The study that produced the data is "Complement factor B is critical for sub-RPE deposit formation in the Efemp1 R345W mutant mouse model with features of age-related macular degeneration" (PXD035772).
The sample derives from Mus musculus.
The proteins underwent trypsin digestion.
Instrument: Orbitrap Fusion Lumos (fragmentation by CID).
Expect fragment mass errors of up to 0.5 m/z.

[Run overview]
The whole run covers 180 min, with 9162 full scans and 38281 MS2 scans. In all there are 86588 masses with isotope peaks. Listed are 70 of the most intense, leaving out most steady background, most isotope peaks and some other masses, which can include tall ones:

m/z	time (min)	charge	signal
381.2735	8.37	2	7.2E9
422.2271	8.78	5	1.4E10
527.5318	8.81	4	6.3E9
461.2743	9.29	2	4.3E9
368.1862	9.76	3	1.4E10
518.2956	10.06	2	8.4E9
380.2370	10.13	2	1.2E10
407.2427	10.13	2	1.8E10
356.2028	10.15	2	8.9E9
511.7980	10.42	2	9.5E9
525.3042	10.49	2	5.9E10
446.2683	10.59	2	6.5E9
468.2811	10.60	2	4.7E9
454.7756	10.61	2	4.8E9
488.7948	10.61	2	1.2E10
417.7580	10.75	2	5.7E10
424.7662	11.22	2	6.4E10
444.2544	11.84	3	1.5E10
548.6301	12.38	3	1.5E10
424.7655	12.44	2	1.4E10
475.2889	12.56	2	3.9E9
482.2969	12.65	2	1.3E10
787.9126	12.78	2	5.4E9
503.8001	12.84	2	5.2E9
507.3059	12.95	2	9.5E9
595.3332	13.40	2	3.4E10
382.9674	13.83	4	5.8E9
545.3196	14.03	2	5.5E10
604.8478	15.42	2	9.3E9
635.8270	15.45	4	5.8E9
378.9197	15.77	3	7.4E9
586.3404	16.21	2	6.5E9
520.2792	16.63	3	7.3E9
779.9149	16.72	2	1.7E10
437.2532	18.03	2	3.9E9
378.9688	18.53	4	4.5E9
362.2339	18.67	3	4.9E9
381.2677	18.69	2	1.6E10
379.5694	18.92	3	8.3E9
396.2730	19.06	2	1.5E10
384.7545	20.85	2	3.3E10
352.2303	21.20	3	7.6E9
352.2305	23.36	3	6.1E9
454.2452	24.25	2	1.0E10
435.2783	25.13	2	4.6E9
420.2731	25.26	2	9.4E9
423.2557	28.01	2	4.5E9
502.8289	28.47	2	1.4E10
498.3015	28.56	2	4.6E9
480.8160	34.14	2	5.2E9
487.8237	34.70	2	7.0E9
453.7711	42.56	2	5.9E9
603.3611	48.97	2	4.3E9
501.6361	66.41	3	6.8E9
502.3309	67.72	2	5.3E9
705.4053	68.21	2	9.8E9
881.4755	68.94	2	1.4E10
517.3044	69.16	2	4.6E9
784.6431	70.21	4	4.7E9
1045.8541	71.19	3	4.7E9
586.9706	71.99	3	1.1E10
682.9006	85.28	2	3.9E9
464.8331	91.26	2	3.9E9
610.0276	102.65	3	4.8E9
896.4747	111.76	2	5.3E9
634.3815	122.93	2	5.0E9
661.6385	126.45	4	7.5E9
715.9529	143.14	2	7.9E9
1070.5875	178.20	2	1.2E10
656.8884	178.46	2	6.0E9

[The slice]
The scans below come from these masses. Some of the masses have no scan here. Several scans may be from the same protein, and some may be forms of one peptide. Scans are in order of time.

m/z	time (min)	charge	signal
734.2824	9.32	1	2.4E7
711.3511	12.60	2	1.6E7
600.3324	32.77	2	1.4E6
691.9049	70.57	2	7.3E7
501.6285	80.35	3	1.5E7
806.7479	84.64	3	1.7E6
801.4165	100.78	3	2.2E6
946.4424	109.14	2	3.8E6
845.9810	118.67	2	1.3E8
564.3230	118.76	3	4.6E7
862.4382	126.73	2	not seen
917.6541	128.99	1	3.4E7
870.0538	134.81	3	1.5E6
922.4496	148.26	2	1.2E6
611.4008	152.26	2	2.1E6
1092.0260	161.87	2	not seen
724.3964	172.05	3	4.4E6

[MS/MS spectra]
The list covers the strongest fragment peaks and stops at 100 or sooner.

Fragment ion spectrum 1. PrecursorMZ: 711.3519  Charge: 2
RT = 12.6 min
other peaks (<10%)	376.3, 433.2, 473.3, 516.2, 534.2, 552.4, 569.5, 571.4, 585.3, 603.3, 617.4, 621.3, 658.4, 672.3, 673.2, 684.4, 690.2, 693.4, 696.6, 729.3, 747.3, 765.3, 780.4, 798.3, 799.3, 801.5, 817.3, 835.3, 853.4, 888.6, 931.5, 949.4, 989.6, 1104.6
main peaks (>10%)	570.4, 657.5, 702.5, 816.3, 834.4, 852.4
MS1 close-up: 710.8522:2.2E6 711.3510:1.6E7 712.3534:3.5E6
Peptide: [Acetyl]-M[Oxidation]QGGEPASVMK[TMT6plex] - doubtful
Protein: Oxysterol-binding protein-related protein 11 (Osbpl11, Q8CI95), if the peptide is right
Matched peaks:
y1: 376.3
y4: 693.4
precursor-H2O^2: 702.5
b7: 729.3
y5-NH3: 747.3
b8-H2O: 798.3
b8: 816.3
b8+i: 817.3

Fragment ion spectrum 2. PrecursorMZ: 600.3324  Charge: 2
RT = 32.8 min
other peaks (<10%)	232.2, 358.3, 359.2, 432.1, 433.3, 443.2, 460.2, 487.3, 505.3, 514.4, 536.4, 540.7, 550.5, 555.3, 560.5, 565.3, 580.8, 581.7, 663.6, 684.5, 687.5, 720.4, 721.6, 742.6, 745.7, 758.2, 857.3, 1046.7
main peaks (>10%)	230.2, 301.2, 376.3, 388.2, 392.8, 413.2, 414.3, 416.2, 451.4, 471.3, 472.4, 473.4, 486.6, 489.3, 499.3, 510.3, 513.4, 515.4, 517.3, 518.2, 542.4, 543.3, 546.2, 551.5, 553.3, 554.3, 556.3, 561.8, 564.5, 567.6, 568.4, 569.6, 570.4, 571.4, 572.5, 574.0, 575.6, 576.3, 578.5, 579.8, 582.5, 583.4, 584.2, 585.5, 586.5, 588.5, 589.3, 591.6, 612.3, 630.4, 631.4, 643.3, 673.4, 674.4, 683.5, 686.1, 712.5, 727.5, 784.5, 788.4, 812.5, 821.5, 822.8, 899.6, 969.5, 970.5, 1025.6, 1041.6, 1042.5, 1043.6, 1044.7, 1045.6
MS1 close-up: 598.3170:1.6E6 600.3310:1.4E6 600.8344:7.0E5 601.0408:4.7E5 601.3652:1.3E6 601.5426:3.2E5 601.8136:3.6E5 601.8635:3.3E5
Peptide: [TMT6plex]-ASELPPGSGR - confident
Protein: FAD synthase (Flad1, Q8R123)
Matched peaks:
y2: 232.2
b1: 301.2
y4-H2O: 358.3
y4: 376.3
b2: 388.2
a3: 489.3
b3-H2O: 499.3
b3: 517.3
b3+i: 518.2
y6-NH3: 553.3
y6-NH3+i: 554.3
y6: 570.4
y6+i: 571.4
precursor-H2O^2: 591.6
b4: 630.4
b4+i: 631.4
y7: 683.5
y7+i: 684.5
b5: 727.5
y8: 812.5
y9: 899.6
b9: 1025.6

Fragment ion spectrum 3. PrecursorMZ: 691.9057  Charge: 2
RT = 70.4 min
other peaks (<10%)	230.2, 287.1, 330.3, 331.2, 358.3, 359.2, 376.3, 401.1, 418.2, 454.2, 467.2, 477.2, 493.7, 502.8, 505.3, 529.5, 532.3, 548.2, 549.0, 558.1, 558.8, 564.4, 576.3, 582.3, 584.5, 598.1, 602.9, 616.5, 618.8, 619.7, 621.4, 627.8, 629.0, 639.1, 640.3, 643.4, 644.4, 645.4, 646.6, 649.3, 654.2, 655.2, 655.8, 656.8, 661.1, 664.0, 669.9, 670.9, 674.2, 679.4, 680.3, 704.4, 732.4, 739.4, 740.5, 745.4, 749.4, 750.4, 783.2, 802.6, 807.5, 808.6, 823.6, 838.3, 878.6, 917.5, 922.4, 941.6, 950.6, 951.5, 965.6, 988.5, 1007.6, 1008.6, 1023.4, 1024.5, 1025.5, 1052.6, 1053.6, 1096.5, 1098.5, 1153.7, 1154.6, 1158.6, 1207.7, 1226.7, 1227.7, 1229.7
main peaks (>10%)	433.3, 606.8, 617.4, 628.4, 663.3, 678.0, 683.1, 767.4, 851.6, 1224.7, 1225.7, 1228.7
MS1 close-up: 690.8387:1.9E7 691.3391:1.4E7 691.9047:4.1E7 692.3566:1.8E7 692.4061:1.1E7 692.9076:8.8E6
Peptide: [TMT6plex]-TSSAQFVGK[TMT6plex] - fairly confident
Protein: Obscurin (Obscn, A2AAJ9)
Matched peaks:
b1: 331.2
y1-H2O: 358.3
y1: 376.3
y2: 433.3
b3: 505.3
y3: 532.3
b4: 576.3
y4: 679.4
y4+i: 680.3
precursor-H2O^2: 683.1
b5: 704.4
y5: 807.5
y5+i: 808.6
b6: 851.6
y6: 878.6
b7: 950.6
b7+i: 951.5
y7: 965.6
b8: 1007.6
y8: 1052.6
y8+i: 1053.6

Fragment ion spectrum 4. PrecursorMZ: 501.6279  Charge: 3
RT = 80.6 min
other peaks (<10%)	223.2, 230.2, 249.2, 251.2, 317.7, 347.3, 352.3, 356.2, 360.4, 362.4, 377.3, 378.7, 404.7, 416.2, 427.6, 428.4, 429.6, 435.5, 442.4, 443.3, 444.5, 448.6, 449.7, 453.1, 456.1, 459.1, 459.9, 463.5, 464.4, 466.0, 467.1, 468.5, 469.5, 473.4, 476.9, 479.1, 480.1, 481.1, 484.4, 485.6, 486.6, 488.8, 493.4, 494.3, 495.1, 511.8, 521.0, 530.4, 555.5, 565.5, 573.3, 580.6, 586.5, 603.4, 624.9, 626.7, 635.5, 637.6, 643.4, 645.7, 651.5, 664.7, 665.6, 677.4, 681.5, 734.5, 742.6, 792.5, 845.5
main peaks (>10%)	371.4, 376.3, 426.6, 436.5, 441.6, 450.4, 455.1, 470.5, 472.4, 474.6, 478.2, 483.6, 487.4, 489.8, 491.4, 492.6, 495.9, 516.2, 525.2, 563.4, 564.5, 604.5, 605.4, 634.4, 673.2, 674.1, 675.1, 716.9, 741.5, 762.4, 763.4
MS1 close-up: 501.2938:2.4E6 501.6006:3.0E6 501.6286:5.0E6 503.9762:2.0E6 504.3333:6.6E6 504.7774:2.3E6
Peptide: [TMT6plex]-GYIAQHLDK[TMT6plex] - confident
Protein: Arginine-hydroxylase NDUFAF5, mitochondrial (Ndufaf5, A2APY7)
Matched peaks:
y4^2: 371.4
y1: 376.3
y1+i: 377.3
b6^2: 450.4
y2: 491.4
precursor-H2O^3: 495.9
b8-H2O^2: 555.5
b3: 563.4
b8^2: 564.5
y3-H2O: 586.5
y3: 604.5
y3+i: 605.4
b4: 634.4
b4+i: 635.5
y4: 741.5
y4+i: 742.6
b5: 762.4
b5+i: 763.4

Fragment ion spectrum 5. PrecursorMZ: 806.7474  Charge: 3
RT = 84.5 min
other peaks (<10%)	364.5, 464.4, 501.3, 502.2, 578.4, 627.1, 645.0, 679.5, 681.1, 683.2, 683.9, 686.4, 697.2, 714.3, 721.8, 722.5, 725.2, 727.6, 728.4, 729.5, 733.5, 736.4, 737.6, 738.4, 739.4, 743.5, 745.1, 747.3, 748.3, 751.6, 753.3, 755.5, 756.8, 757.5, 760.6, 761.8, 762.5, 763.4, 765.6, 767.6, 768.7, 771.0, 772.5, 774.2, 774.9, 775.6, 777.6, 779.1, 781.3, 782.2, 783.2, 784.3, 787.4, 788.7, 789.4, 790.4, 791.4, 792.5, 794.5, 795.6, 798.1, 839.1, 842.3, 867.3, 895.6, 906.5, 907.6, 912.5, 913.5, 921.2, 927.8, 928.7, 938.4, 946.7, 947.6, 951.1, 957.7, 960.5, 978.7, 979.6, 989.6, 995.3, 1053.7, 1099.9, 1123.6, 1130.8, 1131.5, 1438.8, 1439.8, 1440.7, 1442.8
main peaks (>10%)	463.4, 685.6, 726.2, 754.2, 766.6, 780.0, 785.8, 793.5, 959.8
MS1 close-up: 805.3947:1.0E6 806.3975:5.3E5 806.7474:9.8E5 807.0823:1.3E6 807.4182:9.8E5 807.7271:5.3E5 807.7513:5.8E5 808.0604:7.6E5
Peptide: [TMT6plex]-RDPEGQPGGELM[Oxidation]LGGTDSK[TMT6plex] - fairly confident; alternatively [TMT6plex]-RDPEGQP[Oxidation]GGELMLGGTDSK[TMT6plex] - doubtful
The peaks do not settle the modification site.
Protein: Cathepsin D (Ctsd, P18242)
Matched peaks, assuming the first:
y2: 463.4
y2+i: 464.4
b2: 501.3
b2+i: 502.2
y3: 578.4
b10^2: 627.1
y5: 736.4
y5+i: 737.6
y13^2: 754.2
y6: 793.5
y6+i: 794.5
y7: 906.5
y7+i: 907.6
b6: 912.5
b6+i: 913.5
y17^2: 959.8
b17^2: 978.7
y8: 1053.7
b9: 1123.6

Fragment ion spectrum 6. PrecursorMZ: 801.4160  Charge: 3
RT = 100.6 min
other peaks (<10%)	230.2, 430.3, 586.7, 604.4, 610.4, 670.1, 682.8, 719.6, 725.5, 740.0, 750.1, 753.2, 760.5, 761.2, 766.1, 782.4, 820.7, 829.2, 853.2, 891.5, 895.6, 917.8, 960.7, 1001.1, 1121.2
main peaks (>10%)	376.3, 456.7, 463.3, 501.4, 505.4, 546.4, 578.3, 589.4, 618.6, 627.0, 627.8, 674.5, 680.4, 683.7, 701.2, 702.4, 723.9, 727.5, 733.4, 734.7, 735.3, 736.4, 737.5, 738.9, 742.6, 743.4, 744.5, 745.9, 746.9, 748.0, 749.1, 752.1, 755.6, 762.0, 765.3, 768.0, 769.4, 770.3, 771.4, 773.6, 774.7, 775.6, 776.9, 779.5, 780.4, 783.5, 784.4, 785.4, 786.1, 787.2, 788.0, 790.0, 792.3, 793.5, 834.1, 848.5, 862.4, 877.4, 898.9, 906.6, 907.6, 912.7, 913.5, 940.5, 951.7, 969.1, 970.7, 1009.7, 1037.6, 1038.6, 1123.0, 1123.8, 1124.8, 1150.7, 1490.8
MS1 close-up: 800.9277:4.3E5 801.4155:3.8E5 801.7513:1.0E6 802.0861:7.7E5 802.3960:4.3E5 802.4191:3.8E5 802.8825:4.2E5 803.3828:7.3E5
Relative to scan 5, this peptide measures about 15.99 Da lighter. The peaks in common include that scan's b2, b6, b10^2, y2, y3, y5, y6 and y7. Moved by the same mass, divided by the ion's charge: scan 5's b17^2 to 970.7, y8 to 1037.6, y13^2 to 745.9, y17^2 to 951.7.
Peptide: [TMT6plex]-RDPEGQPGGELMLGGTDSK[TMT6plex] - confident
Protein: Cathepsin D (Ctsd, P18242)
Matched peaks:
y1: 376.3
y2: 463.3
b2: 501.4
b7^2: 505.4
y3: 578.3
b10^2: 627.0
b11^2: 683.7
b4: 727.5
y5: 736.4
y5+i: 737.5
y13^2: 745.9
b12^2: 749.1
y6: 793.5
b14^2: 834.1
b15^2: 862.4
b6-NH3: 895.6
y7: 906.6
y7+i: 907.6
b6: 912.7
b6+i: 913.5
y17^2: 951.7
b17^2: 970.7
y8: 1037.6
y8+i: 1038.6
y9: 1150.7
y13: 1490.8

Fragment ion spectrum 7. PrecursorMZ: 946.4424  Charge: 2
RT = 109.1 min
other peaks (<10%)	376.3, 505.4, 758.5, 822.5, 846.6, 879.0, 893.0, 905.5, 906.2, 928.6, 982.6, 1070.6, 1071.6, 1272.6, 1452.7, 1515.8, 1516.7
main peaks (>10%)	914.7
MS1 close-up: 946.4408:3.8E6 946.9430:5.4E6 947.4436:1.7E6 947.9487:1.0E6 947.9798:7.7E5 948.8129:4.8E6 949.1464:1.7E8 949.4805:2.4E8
Peptide: [TMT6plex]-M[Oxidation]NESDAW[Dioxidation]FEEK[TMT6plex] - tentative
Protein: Sorting nexin-2 (Snx2, Q9CWK8), if the peptide is right
Matched peaks:
y1: 376.3
y2: 505.4
y10^2: 758.5
b5: 822.5
y5-NH3: 982.6
y6: 1070.6
y6+i: 1071.6
y8: 1272.6
y10: 1515.8
b10: 1516.7

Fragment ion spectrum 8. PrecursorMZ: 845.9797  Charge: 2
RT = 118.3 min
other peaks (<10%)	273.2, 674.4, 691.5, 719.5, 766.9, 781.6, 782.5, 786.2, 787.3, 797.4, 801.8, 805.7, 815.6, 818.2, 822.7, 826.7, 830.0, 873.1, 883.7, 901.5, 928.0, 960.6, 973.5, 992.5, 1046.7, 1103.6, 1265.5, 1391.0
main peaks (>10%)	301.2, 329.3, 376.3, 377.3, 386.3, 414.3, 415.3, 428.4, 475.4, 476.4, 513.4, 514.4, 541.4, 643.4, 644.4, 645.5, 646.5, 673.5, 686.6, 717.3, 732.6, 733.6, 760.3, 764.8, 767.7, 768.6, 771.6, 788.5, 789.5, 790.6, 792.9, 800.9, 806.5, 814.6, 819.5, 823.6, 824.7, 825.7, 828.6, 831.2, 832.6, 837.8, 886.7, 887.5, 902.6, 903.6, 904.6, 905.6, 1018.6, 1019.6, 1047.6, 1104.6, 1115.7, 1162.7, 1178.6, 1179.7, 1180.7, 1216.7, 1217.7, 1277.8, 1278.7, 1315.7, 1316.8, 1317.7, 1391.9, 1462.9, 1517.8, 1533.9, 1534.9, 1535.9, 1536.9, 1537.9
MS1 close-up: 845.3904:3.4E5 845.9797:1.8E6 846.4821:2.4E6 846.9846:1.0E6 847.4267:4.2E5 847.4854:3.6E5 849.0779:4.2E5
Peptide: [TMT6plex]-ALVC[Carbamidomethyl]DNGSGLVK[TMT6plex] - confident
Protein: Actin, alpha skeletal muscle (Acta1, P68134) (or a close relative)
Matched peaks:
a1: 273.2
b1: 301.2
y1: 376.3
y1+i: 377.3
a2: 386.3
b2: 414.3
y2: 475.4
b3: 513.4
y4: 645.5
b4: 673.5
y5: 732.6
y6-H2O: 771.6
b5: 788.5
y6: 789.5
y6+i: 790.6
b6: 902.6
y7: 903.6
y8: 1018.6
b8: 1046.7
b9: 1103.6
y9: 1178.6
b10: 1216.7
y10: 1277.8
b11: 1315.7

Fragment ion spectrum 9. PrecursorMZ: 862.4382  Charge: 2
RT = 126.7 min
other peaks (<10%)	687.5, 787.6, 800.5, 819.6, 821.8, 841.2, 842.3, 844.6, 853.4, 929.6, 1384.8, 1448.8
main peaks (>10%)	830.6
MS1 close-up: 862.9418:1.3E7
Peptide: [TMT6plex]-LQSEIEM[Oxidation]AATETR - fairly confident
Protein: Periplakin (Ppl, Q9R269)
Matched peaks:
b4: 687.5
b6: 929.6
b11: 1448.8

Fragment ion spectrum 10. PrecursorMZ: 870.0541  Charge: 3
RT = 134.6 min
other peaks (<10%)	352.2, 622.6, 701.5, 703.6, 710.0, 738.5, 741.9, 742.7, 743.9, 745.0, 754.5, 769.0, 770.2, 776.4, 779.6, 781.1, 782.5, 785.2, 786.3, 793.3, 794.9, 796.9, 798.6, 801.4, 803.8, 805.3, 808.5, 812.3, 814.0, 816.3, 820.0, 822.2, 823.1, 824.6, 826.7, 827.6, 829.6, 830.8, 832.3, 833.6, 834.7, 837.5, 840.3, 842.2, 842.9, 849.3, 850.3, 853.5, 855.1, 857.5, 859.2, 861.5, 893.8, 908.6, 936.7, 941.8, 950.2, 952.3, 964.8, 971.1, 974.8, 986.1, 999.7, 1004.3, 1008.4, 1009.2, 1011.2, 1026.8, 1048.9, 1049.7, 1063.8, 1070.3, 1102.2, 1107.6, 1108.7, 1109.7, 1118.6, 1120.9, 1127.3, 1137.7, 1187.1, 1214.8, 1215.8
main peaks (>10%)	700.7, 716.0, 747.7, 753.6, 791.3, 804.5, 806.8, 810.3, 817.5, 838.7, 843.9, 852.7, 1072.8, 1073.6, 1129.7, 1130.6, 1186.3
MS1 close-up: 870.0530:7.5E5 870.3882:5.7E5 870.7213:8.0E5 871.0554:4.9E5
Peptide: no confident match

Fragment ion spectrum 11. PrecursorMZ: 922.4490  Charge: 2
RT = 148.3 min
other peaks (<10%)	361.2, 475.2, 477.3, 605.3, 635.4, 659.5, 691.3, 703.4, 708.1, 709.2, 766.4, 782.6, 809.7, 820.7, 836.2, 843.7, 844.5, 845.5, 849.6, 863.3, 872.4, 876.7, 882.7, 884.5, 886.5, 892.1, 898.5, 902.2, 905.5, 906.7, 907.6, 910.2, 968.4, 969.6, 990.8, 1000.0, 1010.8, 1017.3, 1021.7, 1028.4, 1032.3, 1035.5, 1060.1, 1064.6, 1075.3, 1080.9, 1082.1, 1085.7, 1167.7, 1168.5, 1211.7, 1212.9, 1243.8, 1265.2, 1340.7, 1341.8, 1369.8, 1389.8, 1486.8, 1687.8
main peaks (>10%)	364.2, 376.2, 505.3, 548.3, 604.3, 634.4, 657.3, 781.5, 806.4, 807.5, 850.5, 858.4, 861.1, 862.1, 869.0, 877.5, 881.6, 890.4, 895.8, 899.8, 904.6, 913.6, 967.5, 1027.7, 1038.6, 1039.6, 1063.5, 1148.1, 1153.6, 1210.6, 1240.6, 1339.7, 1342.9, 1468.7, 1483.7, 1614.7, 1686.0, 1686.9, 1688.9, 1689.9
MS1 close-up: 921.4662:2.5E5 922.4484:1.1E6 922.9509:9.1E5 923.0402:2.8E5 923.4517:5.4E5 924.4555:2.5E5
Peptide: [TMT6plex]-MNESDAWFEEK[TMT6plex] - confident
Protein: Sorting nexin-2 (Snx2, Q9CWK8)
Matched peaks:
b1: 361.2
y1: 376.2
b2: 475.2
y2: 505.3
b3: 604.3
b3+i: 605.3
y3: 634.4
y3+i: 635.4
b4: 691.3
y4: 781.5
y4+i: 782.6
b5: 806.4
b5+i: 807.5
b6: 877.5
precursor-H2O^2: 913.6
y5: 967.5
y5+i: 968.4
a7: 1035.5
y6: 1038.6
y6+i: 1039.6
b7: 1063.5
b7+i: 1064.6
y7: 1153.6
b8: 1210.6
b8+i: 1211.7
y8: 1240.6
b9: 1339.7
b9+i: 1340.7
y9: 1369.8
b10: 1468.7
y10: 1483.7

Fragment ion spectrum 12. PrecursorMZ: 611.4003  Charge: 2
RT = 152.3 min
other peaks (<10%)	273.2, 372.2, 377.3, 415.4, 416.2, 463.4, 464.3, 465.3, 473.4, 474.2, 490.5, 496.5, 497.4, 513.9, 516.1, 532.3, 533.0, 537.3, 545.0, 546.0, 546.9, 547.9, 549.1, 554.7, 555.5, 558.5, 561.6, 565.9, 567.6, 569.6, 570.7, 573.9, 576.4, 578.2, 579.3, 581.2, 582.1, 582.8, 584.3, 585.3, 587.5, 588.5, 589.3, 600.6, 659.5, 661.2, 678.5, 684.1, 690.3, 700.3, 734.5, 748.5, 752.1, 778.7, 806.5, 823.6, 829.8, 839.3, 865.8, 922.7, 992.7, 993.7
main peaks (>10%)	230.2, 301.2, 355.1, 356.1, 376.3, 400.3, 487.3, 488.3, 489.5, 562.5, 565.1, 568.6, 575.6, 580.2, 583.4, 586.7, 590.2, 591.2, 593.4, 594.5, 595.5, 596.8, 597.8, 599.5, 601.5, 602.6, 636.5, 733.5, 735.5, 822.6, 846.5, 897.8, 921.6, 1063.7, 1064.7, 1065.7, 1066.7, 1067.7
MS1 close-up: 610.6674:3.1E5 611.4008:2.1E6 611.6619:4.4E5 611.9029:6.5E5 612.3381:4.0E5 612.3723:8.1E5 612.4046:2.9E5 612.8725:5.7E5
Peptide: [TMT6plex]-AVSVFLK[TMT6plex] - confident
Protein: Proton-coupled zinc antiporter SLC30A9, mitochondrial (Slc30a9, Q5IRJ6)
Matched peaks:
a1: 273.2
b1: 301.2
a2: 372.2
y1: 376.3
y1+i: 377.3
b2: 400.3
b3: 487.3
y2: 489.5
y2+i: 490.5
precursor-H2O^2: 602.6
y3: 636.5
b5: 733.5
b5+i: 734.5
y4: 735.5
y5: 822.6
y5+i: 823.6
b6: 846.5
y6: 921.6
y6+i: 922.7

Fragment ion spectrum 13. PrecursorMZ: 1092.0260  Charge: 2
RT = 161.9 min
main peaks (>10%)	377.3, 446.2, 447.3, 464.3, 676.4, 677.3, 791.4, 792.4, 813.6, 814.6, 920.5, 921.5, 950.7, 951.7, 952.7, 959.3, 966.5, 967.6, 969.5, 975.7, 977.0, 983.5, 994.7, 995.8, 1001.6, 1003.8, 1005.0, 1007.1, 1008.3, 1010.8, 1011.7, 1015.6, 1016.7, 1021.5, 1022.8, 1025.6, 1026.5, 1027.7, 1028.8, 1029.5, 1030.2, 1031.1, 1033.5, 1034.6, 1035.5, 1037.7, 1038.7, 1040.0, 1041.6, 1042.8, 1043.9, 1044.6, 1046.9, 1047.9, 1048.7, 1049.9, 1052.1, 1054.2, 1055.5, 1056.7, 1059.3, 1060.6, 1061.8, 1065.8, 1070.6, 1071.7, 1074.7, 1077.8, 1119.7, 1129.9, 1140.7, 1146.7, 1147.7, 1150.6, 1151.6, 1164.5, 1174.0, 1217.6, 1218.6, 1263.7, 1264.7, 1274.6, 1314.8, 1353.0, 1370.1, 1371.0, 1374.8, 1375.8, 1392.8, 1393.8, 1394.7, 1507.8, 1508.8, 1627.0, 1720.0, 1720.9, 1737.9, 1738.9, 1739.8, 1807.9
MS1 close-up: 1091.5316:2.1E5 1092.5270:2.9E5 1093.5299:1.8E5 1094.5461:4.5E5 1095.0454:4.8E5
Peptide: [TMT6plex]-FSPDDELLASC[Carbamidomethyl]SADGTLR - confident
Protein: Apoptotic protease-activating factor 1 (Apaf1, O88879)
Matched peaks:
b1: 377.3
y4: 446.2
y4+i: 447.3
b2: 464.3
b4: 676.4
b4+i: 677.3
b5: 791.4
b5+i: 792.4
b6: 920.5
b6+i: 921.5
y9: 966.5
y9+i: 967.6
b7-H2O: 1015.6
b7: 1033.5
b7+i: 1034.6
y10: 1037.7
b8: 1146.7
y11: 1150.6
b9: 1217.6
y12: 1263.7
y13: 1392.8
y14: 1507.8
b14: 1737.9

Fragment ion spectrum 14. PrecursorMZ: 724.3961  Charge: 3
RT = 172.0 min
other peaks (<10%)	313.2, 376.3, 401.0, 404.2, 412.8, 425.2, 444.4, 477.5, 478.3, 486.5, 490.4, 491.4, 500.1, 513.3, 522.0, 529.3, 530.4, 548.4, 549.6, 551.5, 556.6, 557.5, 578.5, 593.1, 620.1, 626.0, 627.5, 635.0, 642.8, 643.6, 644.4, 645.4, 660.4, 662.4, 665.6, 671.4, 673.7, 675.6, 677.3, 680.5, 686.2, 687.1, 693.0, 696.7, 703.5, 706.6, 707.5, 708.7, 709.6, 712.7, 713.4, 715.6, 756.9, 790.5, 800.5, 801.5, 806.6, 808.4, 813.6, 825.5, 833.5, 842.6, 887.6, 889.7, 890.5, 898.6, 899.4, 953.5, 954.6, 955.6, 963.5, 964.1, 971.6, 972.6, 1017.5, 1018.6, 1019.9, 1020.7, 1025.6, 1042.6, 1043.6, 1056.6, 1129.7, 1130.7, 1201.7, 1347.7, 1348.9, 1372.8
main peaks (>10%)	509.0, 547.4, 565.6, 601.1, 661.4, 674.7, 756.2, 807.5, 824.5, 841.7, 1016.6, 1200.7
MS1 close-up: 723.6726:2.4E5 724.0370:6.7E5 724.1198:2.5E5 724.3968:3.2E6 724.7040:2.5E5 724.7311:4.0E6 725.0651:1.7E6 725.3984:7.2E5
Peptide: [TMT6plex]-LITNSEEIAFYNGNK[TMT6plex] - confident
Protein: ATP-binding cassette sub-family D member 3 (Abcd3, P55096)
Matched peaks:
y1: 376.3
y2: 490.4
y2+i: 491.4
b7^2: 509.0
y3-NH3: 530.4
y3: 547.4
y3+i: 548.4
b8^2: 565.6
b9^2: 601.1
y4-NH3: 644.4
y4-NH3+i: 645.4
y4: 661.4
y4+i: 662.4
b4: 671.4
b10^2: 674.7
b11^2: 756.2
y5-NH3: 807.5
y5-NH3+i: 808.4
y5: 824.5
y5+i: 825.5
b13^2: 841.7
b6: 887.6
y6-NH3: 954.6
y6-NH3+i: 955.6
y6: 971.6
y6+i: 972.6
b7: 1016.6
b7+i: 1017.5
y7: 1042.6
y7+i: 1043.6
b8: 1129.7
b8+i: 1130.7
b9: 1200.7
b9+i: 1201.7
b10: 1347.7
b10+i: 1348.9

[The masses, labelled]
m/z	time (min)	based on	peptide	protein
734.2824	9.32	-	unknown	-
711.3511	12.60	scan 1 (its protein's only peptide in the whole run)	[Acetyl]-M[Oxidation]QGGEPASVMK[TMT6plex] (only a guess)	Osbpl11, if the peptide is right (rests on one peptide)
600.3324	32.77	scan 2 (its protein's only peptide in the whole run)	[TMT6plex]-ASELPPGSGR	Flad1 (rests on one peptide)
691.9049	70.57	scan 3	[TMT6plex]-TSSAQFVGK[TMT6plex]	Obscn
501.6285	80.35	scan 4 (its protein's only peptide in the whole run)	[TMT6plex]-GYIAQHLDK[TMT6plex]	Ndufaf5 (rests on one peptide)
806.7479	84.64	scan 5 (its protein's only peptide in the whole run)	[TMT6plex]-RDPEGQPGGELM[Oxidation]LGGTDSK[TMT6plex] (site uncertain)	Ctsd (rests on one peptide)
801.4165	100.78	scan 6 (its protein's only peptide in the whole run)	[TMT6plex]-RDPEGQPGGELMLGGTDSK[TMT6plex]	Ctsd (rests on one peptide)
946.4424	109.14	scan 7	[TMT6plex]-M[Oxidation]NESDAW[Dioxidation]FEEK[TMT6plex] (only a guess)	Snx2, if the peptide is right
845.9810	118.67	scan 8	[TMT6plex]-ALVC[Carbamidomethyl]DNGSGLVK[TMT6plex]	Acta1 (or a close relative)
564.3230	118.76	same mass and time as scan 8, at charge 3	[TMT6plex]-ALVC[Carbamidomethyl]DNGSGLVK[TMT6plex]	Acta1 (or a close relative)
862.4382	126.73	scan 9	[TMT6plex]-LQSEIEM[Oxidation]AATETR	Ppl
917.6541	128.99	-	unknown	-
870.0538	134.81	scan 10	unknown	-
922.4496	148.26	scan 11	[TMT6plex]-MNESDAWFEEK[TMT6plex]	Snx2
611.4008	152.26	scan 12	[TMT6plex]-AVSVFLK[TMT6plex]	Slc30a9
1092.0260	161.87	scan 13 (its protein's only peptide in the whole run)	[TMT6plex]-FSPDDELLASC[Carbamidomethyl]SADGTLR	Apaf1 (rests on one peptide)
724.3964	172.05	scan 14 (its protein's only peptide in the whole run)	[TMT6plex]-LITNSEEIAFYNGNK[TMT6plex]	Abcd3 (rests on one peptide)